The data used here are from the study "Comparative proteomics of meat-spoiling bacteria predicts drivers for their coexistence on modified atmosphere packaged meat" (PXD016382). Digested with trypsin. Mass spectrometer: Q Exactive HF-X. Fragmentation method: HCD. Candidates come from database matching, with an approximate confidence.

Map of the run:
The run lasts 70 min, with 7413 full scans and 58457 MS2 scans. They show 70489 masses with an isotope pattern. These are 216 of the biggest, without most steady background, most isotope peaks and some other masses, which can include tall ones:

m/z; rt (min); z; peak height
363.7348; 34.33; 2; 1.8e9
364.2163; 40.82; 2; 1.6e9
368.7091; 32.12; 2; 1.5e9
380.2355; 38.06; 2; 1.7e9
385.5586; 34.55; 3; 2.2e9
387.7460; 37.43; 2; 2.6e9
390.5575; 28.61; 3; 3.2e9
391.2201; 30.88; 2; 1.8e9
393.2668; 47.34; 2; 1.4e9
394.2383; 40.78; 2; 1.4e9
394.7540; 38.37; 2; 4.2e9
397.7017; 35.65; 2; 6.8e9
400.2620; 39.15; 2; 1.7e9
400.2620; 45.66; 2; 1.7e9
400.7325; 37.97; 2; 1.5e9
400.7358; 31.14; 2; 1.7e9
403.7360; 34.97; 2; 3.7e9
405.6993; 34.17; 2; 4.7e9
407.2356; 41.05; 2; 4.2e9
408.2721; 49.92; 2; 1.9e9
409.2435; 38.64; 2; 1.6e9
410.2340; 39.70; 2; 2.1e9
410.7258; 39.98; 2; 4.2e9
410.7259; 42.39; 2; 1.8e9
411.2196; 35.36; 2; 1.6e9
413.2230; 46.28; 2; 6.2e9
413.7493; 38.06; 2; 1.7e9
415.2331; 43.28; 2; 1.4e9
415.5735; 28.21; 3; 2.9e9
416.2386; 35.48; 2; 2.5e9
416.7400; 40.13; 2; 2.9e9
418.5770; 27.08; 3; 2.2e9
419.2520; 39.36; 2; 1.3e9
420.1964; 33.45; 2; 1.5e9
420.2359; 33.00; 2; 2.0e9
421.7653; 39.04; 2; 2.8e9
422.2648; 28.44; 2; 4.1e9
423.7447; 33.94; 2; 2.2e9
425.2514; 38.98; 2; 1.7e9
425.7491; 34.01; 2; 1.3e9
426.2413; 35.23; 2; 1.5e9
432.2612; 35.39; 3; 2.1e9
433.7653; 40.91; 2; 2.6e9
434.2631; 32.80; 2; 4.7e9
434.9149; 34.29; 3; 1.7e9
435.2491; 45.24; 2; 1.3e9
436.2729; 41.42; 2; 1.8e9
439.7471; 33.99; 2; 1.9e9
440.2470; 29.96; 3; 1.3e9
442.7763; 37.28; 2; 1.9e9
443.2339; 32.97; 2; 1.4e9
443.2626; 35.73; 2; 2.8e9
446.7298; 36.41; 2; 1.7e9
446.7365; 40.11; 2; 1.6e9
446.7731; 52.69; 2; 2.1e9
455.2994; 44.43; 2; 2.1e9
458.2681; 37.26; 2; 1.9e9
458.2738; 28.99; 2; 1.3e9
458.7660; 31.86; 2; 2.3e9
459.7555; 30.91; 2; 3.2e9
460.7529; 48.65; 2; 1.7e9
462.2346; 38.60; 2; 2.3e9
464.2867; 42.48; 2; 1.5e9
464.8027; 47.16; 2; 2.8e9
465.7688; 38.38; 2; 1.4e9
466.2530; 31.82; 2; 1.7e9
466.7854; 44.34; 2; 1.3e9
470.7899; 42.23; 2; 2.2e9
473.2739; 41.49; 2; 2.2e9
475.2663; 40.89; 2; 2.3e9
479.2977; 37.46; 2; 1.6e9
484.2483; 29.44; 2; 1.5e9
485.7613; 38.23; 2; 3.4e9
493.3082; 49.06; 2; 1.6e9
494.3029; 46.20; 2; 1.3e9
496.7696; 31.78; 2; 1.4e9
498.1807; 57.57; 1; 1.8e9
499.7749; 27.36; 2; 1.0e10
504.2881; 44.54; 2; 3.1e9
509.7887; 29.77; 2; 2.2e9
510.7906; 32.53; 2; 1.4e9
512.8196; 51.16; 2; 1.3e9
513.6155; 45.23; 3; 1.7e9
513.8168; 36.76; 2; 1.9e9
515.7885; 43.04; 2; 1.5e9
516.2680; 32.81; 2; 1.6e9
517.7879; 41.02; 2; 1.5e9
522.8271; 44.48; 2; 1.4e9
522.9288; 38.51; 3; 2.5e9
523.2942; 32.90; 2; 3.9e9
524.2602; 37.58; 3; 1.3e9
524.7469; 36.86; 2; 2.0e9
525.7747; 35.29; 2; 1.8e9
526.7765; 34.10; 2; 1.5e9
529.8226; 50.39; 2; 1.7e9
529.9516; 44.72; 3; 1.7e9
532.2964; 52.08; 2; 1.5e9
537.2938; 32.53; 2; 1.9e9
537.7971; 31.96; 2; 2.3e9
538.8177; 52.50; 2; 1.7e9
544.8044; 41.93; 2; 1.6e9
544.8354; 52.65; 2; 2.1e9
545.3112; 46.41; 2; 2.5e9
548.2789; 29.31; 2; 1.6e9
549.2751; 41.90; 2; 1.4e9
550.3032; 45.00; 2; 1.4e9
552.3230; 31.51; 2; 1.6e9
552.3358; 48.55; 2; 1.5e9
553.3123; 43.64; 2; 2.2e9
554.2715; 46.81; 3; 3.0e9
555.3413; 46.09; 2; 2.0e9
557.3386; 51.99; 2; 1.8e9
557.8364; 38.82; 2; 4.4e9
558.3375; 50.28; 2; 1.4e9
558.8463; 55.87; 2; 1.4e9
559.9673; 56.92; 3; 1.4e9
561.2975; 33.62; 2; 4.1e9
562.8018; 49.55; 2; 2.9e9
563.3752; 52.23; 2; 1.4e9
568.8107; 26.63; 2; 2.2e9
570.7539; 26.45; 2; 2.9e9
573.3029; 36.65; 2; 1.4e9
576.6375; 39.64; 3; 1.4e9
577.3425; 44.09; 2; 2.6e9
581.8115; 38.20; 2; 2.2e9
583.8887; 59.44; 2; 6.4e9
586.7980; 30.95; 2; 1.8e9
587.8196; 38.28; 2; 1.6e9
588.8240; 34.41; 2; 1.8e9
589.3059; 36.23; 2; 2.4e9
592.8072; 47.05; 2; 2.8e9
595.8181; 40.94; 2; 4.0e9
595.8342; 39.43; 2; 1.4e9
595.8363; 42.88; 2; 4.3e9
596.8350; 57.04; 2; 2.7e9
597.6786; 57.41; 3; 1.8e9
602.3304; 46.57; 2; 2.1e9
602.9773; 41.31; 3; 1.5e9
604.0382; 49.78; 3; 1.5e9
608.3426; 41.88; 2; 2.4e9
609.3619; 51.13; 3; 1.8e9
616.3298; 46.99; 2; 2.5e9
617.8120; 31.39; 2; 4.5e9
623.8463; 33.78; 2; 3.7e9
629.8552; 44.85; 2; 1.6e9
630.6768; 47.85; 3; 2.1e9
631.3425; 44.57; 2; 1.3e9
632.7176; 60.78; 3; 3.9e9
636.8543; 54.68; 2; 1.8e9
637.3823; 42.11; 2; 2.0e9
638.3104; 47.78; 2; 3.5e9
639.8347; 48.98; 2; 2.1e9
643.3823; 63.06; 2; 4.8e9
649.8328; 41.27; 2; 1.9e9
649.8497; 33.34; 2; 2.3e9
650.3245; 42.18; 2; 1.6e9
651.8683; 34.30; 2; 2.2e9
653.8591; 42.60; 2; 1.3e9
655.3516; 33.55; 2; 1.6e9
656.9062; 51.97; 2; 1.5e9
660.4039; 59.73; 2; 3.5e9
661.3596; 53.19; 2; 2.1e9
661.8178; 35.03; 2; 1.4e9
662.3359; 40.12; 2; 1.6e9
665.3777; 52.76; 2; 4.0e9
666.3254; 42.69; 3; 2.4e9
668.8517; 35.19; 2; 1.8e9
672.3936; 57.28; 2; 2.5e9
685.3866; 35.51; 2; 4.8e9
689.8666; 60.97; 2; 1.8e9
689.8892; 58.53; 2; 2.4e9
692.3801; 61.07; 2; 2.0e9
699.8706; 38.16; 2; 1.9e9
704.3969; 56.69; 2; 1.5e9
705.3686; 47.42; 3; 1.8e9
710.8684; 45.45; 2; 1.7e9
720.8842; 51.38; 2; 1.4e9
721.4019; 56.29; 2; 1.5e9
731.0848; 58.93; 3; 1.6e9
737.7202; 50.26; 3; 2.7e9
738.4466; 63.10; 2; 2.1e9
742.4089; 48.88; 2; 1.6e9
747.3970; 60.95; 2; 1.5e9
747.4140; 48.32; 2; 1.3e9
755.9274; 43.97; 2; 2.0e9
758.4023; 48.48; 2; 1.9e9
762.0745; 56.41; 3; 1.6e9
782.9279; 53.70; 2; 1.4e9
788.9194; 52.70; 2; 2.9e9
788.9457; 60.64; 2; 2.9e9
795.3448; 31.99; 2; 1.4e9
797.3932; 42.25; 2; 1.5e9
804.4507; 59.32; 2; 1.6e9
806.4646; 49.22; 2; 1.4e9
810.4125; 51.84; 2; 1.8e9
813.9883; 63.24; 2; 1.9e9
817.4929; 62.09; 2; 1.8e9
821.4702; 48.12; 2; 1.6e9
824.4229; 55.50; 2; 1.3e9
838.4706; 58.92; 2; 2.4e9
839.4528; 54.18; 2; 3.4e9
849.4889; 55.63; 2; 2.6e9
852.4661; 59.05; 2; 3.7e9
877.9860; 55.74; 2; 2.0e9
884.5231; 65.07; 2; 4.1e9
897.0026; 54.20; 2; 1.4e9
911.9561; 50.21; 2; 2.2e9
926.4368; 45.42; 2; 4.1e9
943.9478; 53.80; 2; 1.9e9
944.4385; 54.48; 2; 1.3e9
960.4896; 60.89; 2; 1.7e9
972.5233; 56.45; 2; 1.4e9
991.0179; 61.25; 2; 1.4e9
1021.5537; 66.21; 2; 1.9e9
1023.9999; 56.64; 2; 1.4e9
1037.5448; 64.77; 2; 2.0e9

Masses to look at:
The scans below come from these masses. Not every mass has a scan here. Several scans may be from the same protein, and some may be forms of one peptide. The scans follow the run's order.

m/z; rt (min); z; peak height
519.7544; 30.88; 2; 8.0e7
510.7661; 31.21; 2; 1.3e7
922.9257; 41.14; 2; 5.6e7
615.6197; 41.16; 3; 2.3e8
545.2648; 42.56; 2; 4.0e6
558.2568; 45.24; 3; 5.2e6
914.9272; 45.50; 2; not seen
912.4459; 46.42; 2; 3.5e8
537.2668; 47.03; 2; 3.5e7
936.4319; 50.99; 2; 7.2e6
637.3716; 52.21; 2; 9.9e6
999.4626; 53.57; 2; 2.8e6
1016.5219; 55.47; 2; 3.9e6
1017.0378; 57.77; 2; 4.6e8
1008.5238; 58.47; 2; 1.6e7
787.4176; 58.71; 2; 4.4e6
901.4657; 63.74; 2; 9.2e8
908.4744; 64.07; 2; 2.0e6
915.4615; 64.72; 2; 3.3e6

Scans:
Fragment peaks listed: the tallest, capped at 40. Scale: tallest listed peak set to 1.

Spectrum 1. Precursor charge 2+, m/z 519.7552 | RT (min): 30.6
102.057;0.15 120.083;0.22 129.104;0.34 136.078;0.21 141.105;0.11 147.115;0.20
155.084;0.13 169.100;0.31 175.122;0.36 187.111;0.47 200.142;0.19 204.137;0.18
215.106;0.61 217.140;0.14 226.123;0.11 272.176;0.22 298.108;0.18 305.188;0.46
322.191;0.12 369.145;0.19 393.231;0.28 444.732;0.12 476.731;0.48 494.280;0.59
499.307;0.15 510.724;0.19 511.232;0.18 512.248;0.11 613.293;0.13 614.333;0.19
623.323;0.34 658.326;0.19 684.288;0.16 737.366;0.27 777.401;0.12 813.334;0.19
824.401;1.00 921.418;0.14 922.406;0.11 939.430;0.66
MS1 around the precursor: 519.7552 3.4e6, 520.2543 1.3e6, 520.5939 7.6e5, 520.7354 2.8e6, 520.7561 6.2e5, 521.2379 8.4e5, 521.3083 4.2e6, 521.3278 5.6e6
Identified fragments: 175.12 (y1+); 322.19 (y2+); 393.23 (y3+); 494.28 (y4+); 623.32 (y5+); 737.37 (y6+); 824.40 (y7+); 939.43 (y8+); 215.11 (b2+); 921.42 (y8-H2O+); 922.41 (y8-NH3+); 187.11 (a2+); 102.06 (imm. E); 120.08 (imm. F)
Ranked matches:
- VDSNETAFR 99%
Source protein: Elongation factor G (fusA, A0A1D2JVD7)

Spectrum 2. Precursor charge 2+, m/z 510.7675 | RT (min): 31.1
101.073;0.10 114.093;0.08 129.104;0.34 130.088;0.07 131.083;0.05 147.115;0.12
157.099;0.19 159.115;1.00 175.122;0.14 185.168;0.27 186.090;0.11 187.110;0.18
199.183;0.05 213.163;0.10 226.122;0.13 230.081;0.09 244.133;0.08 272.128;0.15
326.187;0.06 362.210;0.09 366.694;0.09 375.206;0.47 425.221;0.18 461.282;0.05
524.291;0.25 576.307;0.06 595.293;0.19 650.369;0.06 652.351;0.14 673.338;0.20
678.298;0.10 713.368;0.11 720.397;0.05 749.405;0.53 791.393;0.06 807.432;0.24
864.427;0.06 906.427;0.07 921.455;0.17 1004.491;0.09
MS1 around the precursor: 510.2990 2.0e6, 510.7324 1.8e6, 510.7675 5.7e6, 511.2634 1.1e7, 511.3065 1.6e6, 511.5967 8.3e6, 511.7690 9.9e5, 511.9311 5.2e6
Identified fragments: 175.12 (y1+); 425.22 (y3+); 524.29 (y4+); 652.35 (y5+); 749.41 (y6+); 375.21 (y6++); 864.43 (y7+); 921.46 (y8+); 157.10 (b2+); 272.13 (b3+); 366.69 (y6-NH3++); 129.10 (a2+); 244.13 (a3+); 159.12 (int VS-CO); 187.11 (int VS); 226.12 (int PQ); 101.07 (imm. Q)
Ranked matches:
- VGDPQVSYR 99%
Source protein: Elongation factor G (fusA, A0A1D2JVD7)

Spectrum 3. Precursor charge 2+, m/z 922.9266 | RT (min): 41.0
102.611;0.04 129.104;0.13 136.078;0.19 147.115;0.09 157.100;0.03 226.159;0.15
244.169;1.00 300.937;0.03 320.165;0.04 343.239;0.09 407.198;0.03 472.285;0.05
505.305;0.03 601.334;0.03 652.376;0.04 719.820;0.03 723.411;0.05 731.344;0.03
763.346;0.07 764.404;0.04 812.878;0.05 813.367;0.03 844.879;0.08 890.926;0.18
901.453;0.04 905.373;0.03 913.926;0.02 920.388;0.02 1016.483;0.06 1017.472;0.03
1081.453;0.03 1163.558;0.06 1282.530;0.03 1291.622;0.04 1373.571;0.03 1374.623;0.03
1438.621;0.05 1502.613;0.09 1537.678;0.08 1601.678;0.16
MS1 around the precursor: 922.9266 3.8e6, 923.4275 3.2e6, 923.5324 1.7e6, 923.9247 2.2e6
Identified fragments: 147.12 (y1+); 244.17 (y2+); 343.24 (y3+); 472.29 (y4+); 601.33 (y5+); 901.45 (y7+); 1016.48 (y8+); 1163.56 (y9+); 1291.62 (y10+); 763.35 (y12++); 844.88 (y13++); 157.10 (b2+); 320.17 (b3+); 407.20 (b4+); 1081.45 (b9+); 1373.57 (b11+); 1502.61 (b12+); 1601.68 (b13+); 226.16 (y2-H2O+); 731.34 (y12-CH4SO++); 812.88 (y13-CH4SO++); 1438.62 (b12-CH4SO+); 1537.68 (b13-CH4SO+); 129.10 (a2+); 890.93 (prec-CH4SO++); 913.93 (prec-H2O++); 136.08 (imm. Y)
Ranked matches:
- GVYSM[+15.9949]QFDHYEEVPK 99%
Source protein: Elongation factor G (fusA, A0A1D2JVD7)

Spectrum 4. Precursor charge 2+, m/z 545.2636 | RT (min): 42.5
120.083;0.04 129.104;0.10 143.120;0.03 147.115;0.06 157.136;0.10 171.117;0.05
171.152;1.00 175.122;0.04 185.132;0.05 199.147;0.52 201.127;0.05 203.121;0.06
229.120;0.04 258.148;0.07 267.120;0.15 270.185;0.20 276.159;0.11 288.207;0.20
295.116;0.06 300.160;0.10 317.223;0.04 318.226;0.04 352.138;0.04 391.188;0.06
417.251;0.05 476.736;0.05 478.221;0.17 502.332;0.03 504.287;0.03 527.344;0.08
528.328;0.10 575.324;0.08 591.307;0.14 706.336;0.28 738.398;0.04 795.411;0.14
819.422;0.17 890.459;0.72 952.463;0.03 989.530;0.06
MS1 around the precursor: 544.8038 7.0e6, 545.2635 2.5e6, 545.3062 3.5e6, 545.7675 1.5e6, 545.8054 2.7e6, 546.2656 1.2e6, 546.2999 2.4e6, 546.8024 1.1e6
Identified fragments: 175.12 (y1+); 288.21 (y2+); 504.29 (y4+); 575.32 (y5+); 795.41 (y7+); 295.12 (b2+); 352.14 (b3+); 267.12 (a2+); 120.08 (imm. F)
Ranked matches:
- M[+15.9949]FGYATDLR 90%
Source protein: Elongation factor G (fusA, A0A1D2JVD7)

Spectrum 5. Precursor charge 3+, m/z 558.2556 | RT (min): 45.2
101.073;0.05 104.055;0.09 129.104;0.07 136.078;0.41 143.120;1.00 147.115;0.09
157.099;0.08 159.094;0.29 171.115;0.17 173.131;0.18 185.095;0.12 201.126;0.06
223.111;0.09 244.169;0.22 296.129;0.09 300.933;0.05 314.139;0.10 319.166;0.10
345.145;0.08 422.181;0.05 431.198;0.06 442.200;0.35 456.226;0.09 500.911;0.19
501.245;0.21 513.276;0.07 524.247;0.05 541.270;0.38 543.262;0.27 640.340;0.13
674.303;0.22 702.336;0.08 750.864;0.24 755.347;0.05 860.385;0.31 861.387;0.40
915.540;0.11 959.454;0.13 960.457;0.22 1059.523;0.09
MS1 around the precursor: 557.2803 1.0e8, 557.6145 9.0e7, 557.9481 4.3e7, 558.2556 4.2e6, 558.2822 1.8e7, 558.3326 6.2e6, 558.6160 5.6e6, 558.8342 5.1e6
Identified fragments: 147.12 (y1+); 244.17 (y2+); 755.35 (y12++); 223.11 (a2+); 104.06 (imm. M); 136.08 (imm. Y)
Ranked matches:
- YSMQFDHYEEVPK 40%
- something unlisted 60%
Source protein: Elongation factor G (fusA, A0A1D2JVD7), if the peptide is right

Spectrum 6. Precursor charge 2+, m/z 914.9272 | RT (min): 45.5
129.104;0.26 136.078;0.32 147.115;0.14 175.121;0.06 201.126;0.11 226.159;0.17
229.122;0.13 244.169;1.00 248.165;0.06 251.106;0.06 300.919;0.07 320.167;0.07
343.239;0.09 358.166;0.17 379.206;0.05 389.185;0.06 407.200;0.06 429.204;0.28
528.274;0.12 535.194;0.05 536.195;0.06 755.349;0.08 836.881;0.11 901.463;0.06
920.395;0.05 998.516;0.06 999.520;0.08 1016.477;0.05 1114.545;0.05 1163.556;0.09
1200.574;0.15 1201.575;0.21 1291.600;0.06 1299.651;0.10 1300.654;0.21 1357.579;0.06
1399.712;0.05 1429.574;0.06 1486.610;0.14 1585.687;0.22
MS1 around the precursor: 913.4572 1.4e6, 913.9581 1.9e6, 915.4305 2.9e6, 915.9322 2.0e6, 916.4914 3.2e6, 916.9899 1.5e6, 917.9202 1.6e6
Against scan 3, the neutral mass is about 16.00 Da lighter. Shared peaks include scan 3's b3+, b4+, y1+, y2+, y3+, y7+, y8+ and y9+. Moved by the same mass, divided by the ion's charge: scan 3's b11+ to 1357.58, b12+ to 1486.61, b13+ to 1585.69, y12++ to 755.35, y13++ to 836.88.
Identified fragments: 147.12 (y1+); 244.17 (y2+); 343.24 (y3+); 901.46 (y7+); 1016.48 (y8+); 1163.56 (y9+); 755.35 (y12++); 836.88 (y13++); 320.17 (b3+); 407.20 (b4+); 1357.58 (b11+); 1486.61 (b12+); 1585.69 (b13+); 226.16 (y2-H2O+); 389.19 (b4-H2O+); 129.10 (a2+); 379.21 (a4+); 251.11 (int YS); 136.08 (imm. Y)
Ranked matches:
- GVYSMQFDHYEEVPK 99%
Source protein: Elongation factor G (fusA, A0A1D2JVD7)
Likely also present: DLEAVVSDSQGTAHELR (2+), giving 175.12 (y1+); 229.12 (b2+); 358.17 (b3+); 429.20 (b4+); 528.27 (b5+); 998.52 (y9+); 1200.57 (y11+); 1299.65 (y12+)

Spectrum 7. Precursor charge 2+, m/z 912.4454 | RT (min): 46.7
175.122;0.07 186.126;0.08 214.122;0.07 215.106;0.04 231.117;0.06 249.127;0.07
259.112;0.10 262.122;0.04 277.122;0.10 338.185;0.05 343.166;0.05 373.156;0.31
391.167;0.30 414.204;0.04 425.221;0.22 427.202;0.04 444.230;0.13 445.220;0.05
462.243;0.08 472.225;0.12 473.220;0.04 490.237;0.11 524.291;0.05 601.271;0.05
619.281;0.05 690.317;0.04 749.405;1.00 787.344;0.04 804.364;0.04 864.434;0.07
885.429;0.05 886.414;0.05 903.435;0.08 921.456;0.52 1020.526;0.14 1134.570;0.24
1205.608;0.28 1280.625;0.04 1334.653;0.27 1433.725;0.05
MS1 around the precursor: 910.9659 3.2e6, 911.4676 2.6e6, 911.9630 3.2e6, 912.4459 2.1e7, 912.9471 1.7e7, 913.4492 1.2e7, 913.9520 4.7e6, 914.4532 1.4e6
Relative to scan 2, the neutral mass is about 803.36 Da heavier. Recurring here: that scan's y1+, y3+, y4+, y6+, y7+ and y8+.
Identified fragments: 175.12 (y1+); 338.19 (y2+); 425.22 (y3+); 524.29 (y4+); 749.41 (y6+); 864.43 (y7+); 921.46 (y8+); 1020.53 (y9+); 1134.57 (y10+); 1205.61 (y11+); 1334.65 (y12+); 1433.73 (y13+); 277.12 (b2+); 391.17 (b3+); 490.24 (b4+); 619.28 (b5+); 690.32 (b6+); 804.36 (b7+); 903.44 (b8+); 259.11 (b2-H2O+); 373.16 (b3-H2O+); 472.23 (b4-H2O+); 601.27 (b5-H2O+); 787.34 (b7-NH3+); 885.43 (b8-H2O+); 886.41 (b8-NH3+); 249.13 (a2+); 462.24 (a4+); 186.13 (int NV-CO); 214.12 (int NV); 262.12 (int FN); 343.17 (int NVE); 414.20 (int NVEA)
Ranked matches:
- EFNVEANVGDPQVSYR 99%
Source protein: Elongation factor G (fusA, A0A1D2JVD7)

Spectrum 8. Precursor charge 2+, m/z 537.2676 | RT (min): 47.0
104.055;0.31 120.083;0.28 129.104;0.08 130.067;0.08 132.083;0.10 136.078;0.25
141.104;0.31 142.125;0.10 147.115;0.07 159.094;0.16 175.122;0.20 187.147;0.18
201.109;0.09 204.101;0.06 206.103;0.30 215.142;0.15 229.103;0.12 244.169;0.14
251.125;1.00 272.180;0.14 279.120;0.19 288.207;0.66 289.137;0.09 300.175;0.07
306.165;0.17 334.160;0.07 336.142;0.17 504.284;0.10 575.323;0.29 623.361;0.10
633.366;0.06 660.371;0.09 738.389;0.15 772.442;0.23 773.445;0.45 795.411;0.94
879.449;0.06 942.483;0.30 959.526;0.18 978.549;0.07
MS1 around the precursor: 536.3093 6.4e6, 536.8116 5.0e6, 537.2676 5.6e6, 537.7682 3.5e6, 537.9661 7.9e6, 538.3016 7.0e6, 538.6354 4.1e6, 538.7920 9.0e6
Compared with scan 4, this peptide measures about 15.99 Da lighter. The peaks in common include that scan's y1+, y2+, y4+, y5+ and y7+. Moved by the same mass: that scan's b2+ to 279.12, b3+ to 336.14.
Identified fragments: 175.12 (y1+); 288.21 (y2+); 504.28 (y4+); 575.32 (y5+); 738.39 (y6+); 795.41 (y7+); 942.48 (y8+); 279.12 (b2+); 336.14 (b3+); 251.13 (a2+); 104.06 (imm. M); 120.08 (imm. F); 136.08 (imm. Y)
Ranked matches:
- MFGYATDLR 99%
Source protein: Elongation factor G (fusA, A0A1D2JVD7)

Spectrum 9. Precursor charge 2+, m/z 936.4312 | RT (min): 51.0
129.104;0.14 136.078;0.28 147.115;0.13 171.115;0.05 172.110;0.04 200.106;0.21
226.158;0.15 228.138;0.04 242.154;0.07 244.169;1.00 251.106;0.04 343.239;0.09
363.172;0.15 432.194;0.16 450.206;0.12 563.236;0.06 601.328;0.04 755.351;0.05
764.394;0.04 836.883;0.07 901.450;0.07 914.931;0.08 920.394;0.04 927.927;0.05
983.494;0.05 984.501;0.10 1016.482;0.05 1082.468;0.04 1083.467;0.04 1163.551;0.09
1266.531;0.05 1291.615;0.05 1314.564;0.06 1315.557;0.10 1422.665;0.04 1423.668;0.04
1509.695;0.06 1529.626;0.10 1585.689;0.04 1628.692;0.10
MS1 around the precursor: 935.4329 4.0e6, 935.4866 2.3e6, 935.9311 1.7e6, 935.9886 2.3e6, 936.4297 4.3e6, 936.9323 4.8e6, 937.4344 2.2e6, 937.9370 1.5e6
Relative to scan 6, this peptide measures about 43.01 Da heavier. The peaks in common include scan 6's y1+, y2+, y3+, y7+, y8+, y9+, y12++ and y13++. Shifted by that mass: scan 6's b3+ to 363.17, b4+ to 450.21, b12+ to 1529.63, b13+ to 1628.69.
Identified fragments: 147.12 (y1+); 244.17 (y2+); 343.24 (y3+); 601.33 (y5+); 764.39 (y6+); 901.45 (y7+); 1016.48 (y8+); 1163.55 (y9+); 1291.62 (y10+); 1422.67 (y11+); 1509.70 (y12+); 755.35 (y12++); 836.88 (y13++); 200.11 (b2+); 363.17 (b3+); 450.21 (b4+); 1529.63 (b12+); 1628.69 (b13+); 129.10 (y1-H2O+); 226.16 (y2-H2O+); 432.19 (b4-H2O+); 563.24 (b5-H2O+); 172.11 (a2+); 251.11 (int YS); 136.08 (imm. Y); 1423.67 (y11+ isotope)
Ranked matches:
- [+43.0058]-GVYSMQFDHYEEVPK 85%
- something unlisted 15%
Source protein: Elongation factor G (fusA, A0A1D2JVD7)

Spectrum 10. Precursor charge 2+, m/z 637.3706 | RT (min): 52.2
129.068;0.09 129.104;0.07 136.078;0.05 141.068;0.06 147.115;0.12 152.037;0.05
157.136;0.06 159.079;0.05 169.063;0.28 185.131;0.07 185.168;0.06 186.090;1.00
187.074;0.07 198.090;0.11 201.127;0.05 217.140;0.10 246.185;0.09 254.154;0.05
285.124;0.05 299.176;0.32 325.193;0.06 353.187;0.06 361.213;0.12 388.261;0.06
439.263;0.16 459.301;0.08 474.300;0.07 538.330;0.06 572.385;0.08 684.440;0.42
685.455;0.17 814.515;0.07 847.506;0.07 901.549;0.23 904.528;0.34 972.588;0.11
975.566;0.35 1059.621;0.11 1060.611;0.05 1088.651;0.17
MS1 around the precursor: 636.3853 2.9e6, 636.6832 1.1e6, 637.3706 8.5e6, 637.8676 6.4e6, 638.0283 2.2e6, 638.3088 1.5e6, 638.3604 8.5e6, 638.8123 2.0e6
Identified fragments: 147.12 (y1+); 246.19 (y2+); 361.21 (y3+); 474.30 (y4+); 684.44 (y6+); 847.51 (y7+); 904.53 (y8+); 975.57 (y9+); 1088.65 (y10+); 186.09 (b2+); 299.18 (b3+); 129.10 (y1-H2O+); 169.06 (b2-NH3+); 353.19 (b4-NH3+); 129.07 (int AG); 157.14 (int LA-CO); 185.13 (int LA); 439.26 (int PLID); 538.33 (int PLIDV); 136.08 (imm. Y)
Ranked matches:
- GQLAGYPLIDVK 99%
Source protein: Elongation factor G (fusA, A0A1D2JVD7)

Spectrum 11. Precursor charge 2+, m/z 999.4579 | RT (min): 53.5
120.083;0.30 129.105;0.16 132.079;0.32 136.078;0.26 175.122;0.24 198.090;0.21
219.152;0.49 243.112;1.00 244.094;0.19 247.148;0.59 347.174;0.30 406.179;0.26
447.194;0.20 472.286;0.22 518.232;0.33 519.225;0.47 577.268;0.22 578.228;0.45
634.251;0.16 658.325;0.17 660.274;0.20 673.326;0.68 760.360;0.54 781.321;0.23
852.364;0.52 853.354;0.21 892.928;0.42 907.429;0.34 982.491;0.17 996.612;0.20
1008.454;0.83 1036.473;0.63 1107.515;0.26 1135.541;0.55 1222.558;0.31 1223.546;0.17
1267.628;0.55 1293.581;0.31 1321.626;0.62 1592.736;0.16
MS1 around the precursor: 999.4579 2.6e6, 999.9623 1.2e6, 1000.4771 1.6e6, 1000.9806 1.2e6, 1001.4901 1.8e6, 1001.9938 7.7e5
Identified fragments: 673.33 (y6+); 760.36 (y7+); 907.43 (y8+); 1036.47 (y9+); 1135.54 (y10+); 1321.63 (y11+); 1592.74 (y14+); 243.11 (b2+); 406.18 (b3+); 578.23 (b5+); 129.11 (y1-H2O+); 660.27 (b6-NH3+); 120.08 (imm. F); 136.08 (imm. Y)
Ranked matches:
- [+57.0215]-GQYGDVWVEFSPNEEGK 60%
- something unlisted 40%
Source protein: Elongation factor G (fusA, A0A1D2JVD7), if the peptide is right

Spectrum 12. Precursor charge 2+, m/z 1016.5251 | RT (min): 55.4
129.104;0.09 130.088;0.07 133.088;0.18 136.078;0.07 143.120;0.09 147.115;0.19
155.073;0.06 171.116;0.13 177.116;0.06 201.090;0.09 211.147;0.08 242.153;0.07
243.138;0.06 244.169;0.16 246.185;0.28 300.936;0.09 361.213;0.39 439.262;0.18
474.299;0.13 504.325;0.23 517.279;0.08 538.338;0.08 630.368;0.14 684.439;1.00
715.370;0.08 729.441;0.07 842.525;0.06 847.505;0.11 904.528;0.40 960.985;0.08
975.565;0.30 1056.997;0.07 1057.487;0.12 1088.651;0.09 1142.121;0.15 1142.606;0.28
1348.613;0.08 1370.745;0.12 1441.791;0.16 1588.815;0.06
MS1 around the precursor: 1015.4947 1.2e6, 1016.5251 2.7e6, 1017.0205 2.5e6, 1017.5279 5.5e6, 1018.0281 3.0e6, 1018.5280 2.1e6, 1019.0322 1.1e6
Relative to scan 10, the neutral mass is about 758.31 Da heavier. Shared peaks include scan 10's y2+, y3+, y4+, y6+, y7+, y8+, y9+ and y10+. Shifted by that mass: that scan's b3+ to 1057.49 (b11+ here).
Identified fragments: 147.12 (y1+); 246.19 (y2+); 361.21 (y3+); 474.30 (y4+); 684.44 (y6+); 847.51 (y7+); 904.53 (y8+); 975.57 (y9+); 1088.65 (y10+); 1370.75 (y13+); 1441.79 (y14+); 1588.82 (y15+); 171.12 (b2+); 242.15 (b3+); 1057.49 (b11+); 1348.61 (b14+); 129.10 (y1-H2O+); 130.09 (y1-NH3+); 143.12 (a2+); 211.15 (int PL); 439.26 (int PLID); 136.08 (imm. Y)
Ranked matches:
- GLADSM[+15.9949]AN[-17.0265]GQLAGYPLIDVK 50%
- GLADSM[+15.9949]ANGQ[-17.0265]LAGYPLIDVK 20%
- something unlisted 30%
The peaks do not settle the modification site.
Source protein: Elongation factor G (fusA, A0A1D2JVD7), if the peptide is right

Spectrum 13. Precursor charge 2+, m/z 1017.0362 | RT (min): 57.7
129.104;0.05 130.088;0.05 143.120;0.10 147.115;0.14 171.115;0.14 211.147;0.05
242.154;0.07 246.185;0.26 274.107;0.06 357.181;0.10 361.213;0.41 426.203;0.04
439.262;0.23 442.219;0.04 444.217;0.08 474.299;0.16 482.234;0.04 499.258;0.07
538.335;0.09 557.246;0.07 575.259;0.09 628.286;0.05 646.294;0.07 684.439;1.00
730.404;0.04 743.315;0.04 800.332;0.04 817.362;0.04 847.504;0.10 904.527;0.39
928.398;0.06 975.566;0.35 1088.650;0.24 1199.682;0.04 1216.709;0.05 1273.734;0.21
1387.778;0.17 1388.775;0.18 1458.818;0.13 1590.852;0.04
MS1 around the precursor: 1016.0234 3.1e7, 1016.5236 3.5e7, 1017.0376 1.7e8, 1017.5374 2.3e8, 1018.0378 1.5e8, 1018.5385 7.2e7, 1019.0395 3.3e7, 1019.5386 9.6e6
Relative to scan 10, this peptide measures about 759.33 Da heavier. Recurring here: that scan's y2+, y3+, y4+, y6+, y7+, y8+, y9+ and y10+.
Identified fragments: 147.12 (y1+); 246.19 (y2+); 361.21 (y3+); 474.30 (y4+); 684.44 (y6+); 847.50 (y7+); 904.53 (y8+); 975.57 (y9+); 1088.65 (y10+); 1216.71 (y11+); 1273.73 (y12+); 1387.78 (y13+); 1458.82 (y14+); 171.12 (b2+); 242.15 (b3+); 357.18 (b4+); 444.22 (b5+); 575.26 (b6+); 646.29 (b7+); 817.36 (b9+); 129.10 (y1-H2O+); 130.09 (y1-NH3+); 1199.68 (y11-NH3+); 426.20 (b5-H2O+); 557.25 (b6-H2O+); 628.29 (b7-H2O+); 743.32 (b8-NH3+); 800.33 (b9-NH3+); 928.40 (b10-NH3+); 143.12 (a2+); 211.15 (int PL); 274.11 (int ADS); 439.26 (int PLID); 538.34 (int PLIDV); 1388.78 (y13+ isotope)
Ranked matches:
- GLADSMANGQLAGYPLIDVK 99%
Source protein: Elongation factor G (fusA, A0A1D2JVD7)

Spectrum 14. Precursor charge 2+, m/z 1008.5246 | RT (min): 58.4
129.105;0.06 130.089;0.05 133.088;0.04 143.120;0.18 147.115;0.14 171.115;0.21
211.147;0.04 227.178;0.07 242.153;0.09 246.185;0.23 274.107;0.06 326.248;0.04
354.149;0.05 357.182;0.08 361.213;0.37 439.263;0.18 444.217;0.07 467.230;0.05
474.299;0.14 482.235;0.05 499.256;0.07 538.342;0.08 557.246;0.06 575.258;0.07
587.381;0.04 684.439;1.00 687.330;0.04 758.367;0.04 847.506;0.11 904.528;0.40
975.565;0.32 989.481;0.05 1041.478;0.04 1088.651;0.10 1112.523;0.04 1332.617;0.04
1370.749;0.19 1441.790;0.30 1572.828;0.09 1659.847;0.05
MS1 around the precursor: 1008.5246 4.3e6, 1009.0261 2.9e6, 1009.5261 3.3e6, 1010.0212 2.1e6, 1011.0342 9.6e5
Identified fragments: 147.12 (y1+); 246.19 (y2+); 361.21 (y3+); 474.30 (y4+); 587.38 (y5+); 684.44 (y6+); 847.51 (y7+); 904.53 (y8+); 975.57 (y9+); 1088.65 (y10+); 1370.75 (y13+); 1441.79 (y14+); 1572.83 (y15+); 171.12 (b2+); 242.15 (b3+); 357.18 (b4+); 444.22 (b5+); 575.26 (b6+); 1041.48 (b11+); 1112.52 (b12+); 1332.62 (b14+); 129.11 (y1-H2O+); 130.09 (y1-NH3+); 557.25 (b6-H2O+); 143.12 (a2+); 211.15 (int PL); 227.18 (int LI); 274.11 (int ADS); 439.26 (int PLID)
Ranked matches:
- GLADSMAN[-17.0265]GQLAGYPLIDVK 50%
- GLADSMANGQ[-17.0265]LAGYPLIDVK 25%
- something unlisted 25%
The peaks do not settle the modification site.
Source protein: Elongation factor G (fusA, A0A1D2JVD7), if the peptide is right

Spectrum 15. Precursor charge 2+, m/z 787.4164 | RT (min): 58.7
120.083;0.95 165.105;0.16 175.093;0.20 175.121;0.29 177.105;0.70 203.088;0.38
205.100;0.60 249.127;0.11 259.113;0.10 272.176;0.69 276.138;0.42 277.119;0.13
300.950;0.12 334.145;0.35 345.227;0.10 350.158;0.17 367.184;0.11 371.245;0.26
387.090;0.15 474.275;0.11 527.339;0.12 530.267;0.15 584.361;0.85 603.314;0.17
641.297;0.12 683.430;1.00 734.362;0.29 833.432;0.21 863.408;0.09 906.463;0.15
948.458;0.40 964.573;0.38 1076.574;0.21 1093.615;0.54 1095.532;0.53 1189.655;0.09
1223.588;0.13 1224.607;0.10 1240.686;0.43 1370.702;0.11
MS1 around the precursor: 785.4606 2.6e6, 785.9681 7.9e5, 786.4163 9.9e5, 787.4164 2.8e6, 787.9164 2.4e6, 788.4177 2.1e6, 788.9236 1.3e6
Identified fragments: 175.12 (y1+); 272.18 (y2+); 371.25 (y3+); 527.34 (y5+); 584.36 (y6+); 683.43 (y7+); 964.57 (y10+); 1093.62 (y11+); 1240.69 (y12+); 205.10 (b2+); 334.15 (b3+); 474.28 (y10-NH3++); 177.11 (a2+); 120.08 (imm. F)
Ranked matches:
- GFEFEN[-17.0265]AIVGGVVPR 70%
- something unlisted 30%
Source protein: Elongation factor G (fusA, A0A1D2JVD7), if the peptide is right

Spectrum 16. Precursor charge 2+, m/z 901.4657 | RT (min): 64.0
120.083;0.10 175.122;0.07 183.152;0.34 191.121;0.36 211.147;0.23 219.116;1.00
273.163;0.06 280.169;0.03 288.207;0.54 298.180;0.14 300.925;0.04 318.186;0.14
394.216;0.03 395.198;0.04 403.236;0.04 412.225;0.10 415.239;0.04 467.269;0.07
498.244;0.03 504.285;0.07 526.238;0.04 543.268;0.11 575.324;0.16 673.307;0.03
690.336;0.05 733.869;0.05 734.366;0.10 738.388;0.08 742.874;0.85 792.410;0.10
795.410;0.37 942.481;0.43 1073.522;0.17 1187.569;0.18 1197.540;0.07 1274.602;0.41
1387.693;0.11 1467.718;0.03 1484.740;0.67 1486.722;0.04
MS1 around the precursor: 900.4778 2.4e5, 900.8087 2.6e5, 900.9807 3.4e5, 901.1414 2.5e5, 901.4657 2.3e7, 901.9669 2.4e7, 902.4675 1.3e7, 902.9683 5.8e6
Compared with scan 8, the neutral mass is about 728.40 Da heavier. Shared peaks include that scan's y1+, y2+, y4+, y5+, y6+, y7+ and y8+.
Identified fragments: 175.12 (y1+); 288.21 (y2+); 403.24 (y3+); 504.29 (y4+); 575.32 (y5+); 738.39 (y6+); 795.41 (y7+); 942.48 (y8+); 1073.52 (y9+); 1187.57 (y10+); 1274.60 (y11+); 1387.69 (y12+); 1484.74 (y13+); 742.87 (y13++); 792.41 (y14++); 219.12 (b2+); 318.19 (b3+); 415.24 (b4+); 1467.72 (y13-NH3+); 733.87 (y13-H2O++); 734.37 (y13-NH3++); 191.12 (a2+); 183.15 (int PL-CO); 211.15 (int PL); 280.17 (int PLS-H2O); 298.18 (int PLS); 412.23 (int PLSN); 543.27 (int PLSNM); 690.34 (int PLSNMF); 120.08 (imm. F)
Ranked matches:
- AFVPLSNMFGYATDLR 99%
Source protein: Elongation factor G (fusA, A0A1D2JVD7)

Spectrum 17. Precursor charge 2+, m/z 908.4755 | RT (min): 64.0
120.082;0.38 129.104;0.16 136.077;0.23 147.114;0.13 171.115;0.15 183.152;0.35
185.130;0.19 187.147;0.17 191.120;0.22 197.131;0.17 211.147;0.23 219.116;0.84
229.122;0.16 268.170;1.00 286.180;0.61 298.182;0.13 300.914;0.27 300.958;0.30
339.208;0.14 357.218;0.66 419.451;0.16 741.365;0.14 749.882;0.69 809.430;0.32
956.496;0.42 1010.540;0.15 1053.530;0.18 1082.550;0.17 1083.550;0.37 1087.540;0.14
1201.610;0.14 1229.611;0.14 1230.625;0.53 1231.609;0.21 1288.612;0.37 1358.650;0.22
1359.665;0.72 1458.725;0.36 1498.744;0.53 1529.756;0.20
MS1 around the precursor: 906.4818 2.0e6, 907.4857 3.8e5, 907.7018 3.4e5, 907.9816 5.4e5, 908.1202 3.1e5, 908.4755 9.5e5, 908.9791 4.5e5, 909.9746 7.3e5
Identified fragments: none made
Ranked matches: unassigned

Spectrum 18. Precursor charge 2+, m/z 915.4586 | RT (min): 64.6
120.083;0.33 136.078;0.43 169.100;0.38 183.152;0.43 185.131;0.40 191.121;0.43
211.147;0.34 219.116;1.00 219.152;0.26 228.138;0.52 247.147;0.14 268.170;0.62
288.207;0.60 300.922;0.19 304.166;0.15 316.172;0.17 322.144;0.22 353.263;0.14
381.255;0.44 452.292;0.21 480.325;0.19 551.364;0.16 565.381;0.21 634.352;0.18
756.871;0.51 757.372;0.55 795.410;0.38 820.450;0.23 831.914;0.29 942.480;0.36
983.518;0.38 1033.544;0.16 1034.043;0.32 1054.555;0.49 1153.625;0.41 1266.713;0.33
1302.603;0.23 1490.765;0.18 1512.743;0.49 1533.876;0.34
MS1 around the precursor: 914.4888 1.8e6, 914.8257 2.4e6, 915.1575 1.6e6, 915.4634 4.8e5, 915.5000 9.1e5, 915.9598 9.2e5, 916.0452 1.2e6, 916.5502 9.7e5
Identified fragments: 288.21 (y2+); 795.41 (y7+); 942.48 (y8+); 1302.60 (y11+); 1512.74 (y13+); 756.87 (y13++); 219.12 (b2+); 191.12 (a2+); 120.08 (imm. F); 136.08 (imm. Y); 757.37 (y13++ isotope)
Ranked matches:
- AFVPLS[+27.9949]NMFGYATDLR 35%
- something unlisted 65%
Source protein: Elongation factor G (fusA, A0A1D2JVD7), if the peptide is right

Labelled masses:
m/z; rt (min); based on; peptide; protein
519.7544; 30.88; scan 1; VDSNETAFR; fusA
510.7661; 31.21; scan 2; VGDPQVSYR; fusA
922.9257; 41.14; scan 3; GVYSM[+15.9949]QFDHYEEVPK; fusA
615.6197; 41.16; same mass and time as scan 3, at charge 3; GVYSM[+15.9949]QFDHYEEVPK; fusA
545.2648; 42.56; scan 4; M[+15.9949]FGYATDLR; fusA
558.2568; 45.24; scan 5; YSMQFDHYEEVPK (only a guess); fusA, if the peptide is right
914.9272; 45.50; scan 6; GVYSMQFDHYEEVPK; fusA
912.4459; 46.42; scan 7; EFNVEANVGDPQVSYR; fusA
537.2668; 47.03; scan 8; MFGYATDLR; fusA
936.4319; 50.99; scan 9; [+43.0058]-GVYSMQFDHYEEVPK; fusA
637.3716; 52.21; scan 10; GQLAGYPLIDVK; fusA
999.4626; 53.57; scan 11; [+57.0215]-GQYGDVWVEFSPNEEGK (uncertain); fusA, if the peptide is right
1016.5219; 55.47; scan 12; GLADSM[+15.9949]AN[-17.0265]GQLAGYPLIDVK (uncertain); fusA, if the peptide is right
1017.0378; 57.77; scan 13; GLADSMANGQLAGYPLIDVK; fusA
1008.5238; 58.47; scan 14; GLADSMAN[-17.0265]GQLAGYPLIDVK (only a guess); fusA, if the peptide is right
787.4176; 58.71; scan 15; GFEFEN[-17.0265]AIVGGVVPR (uncertain); fusA, if the peptide is right
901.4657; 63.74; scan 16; AFVPLSNMFGYATDLR; fusA
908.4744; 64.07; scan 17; no label; -
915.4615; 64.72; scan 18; AFVPLS[+27.9949]NMFGYATDLR (only a guess); fusA, if the peptide is right

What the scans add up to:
- Scans 1, 2, 3, 4, 6, 7, 8, 9, 10, 13 and 16: 8 peptides of Elongation factor G (fusA, A0A1D2JVD7). These scans cover residues 466-481, 542-561, 572-580, 642-657 and 664-678 of its 691 residues. Scans 5, 11, 12, 14, 15 and 18 may belong here too.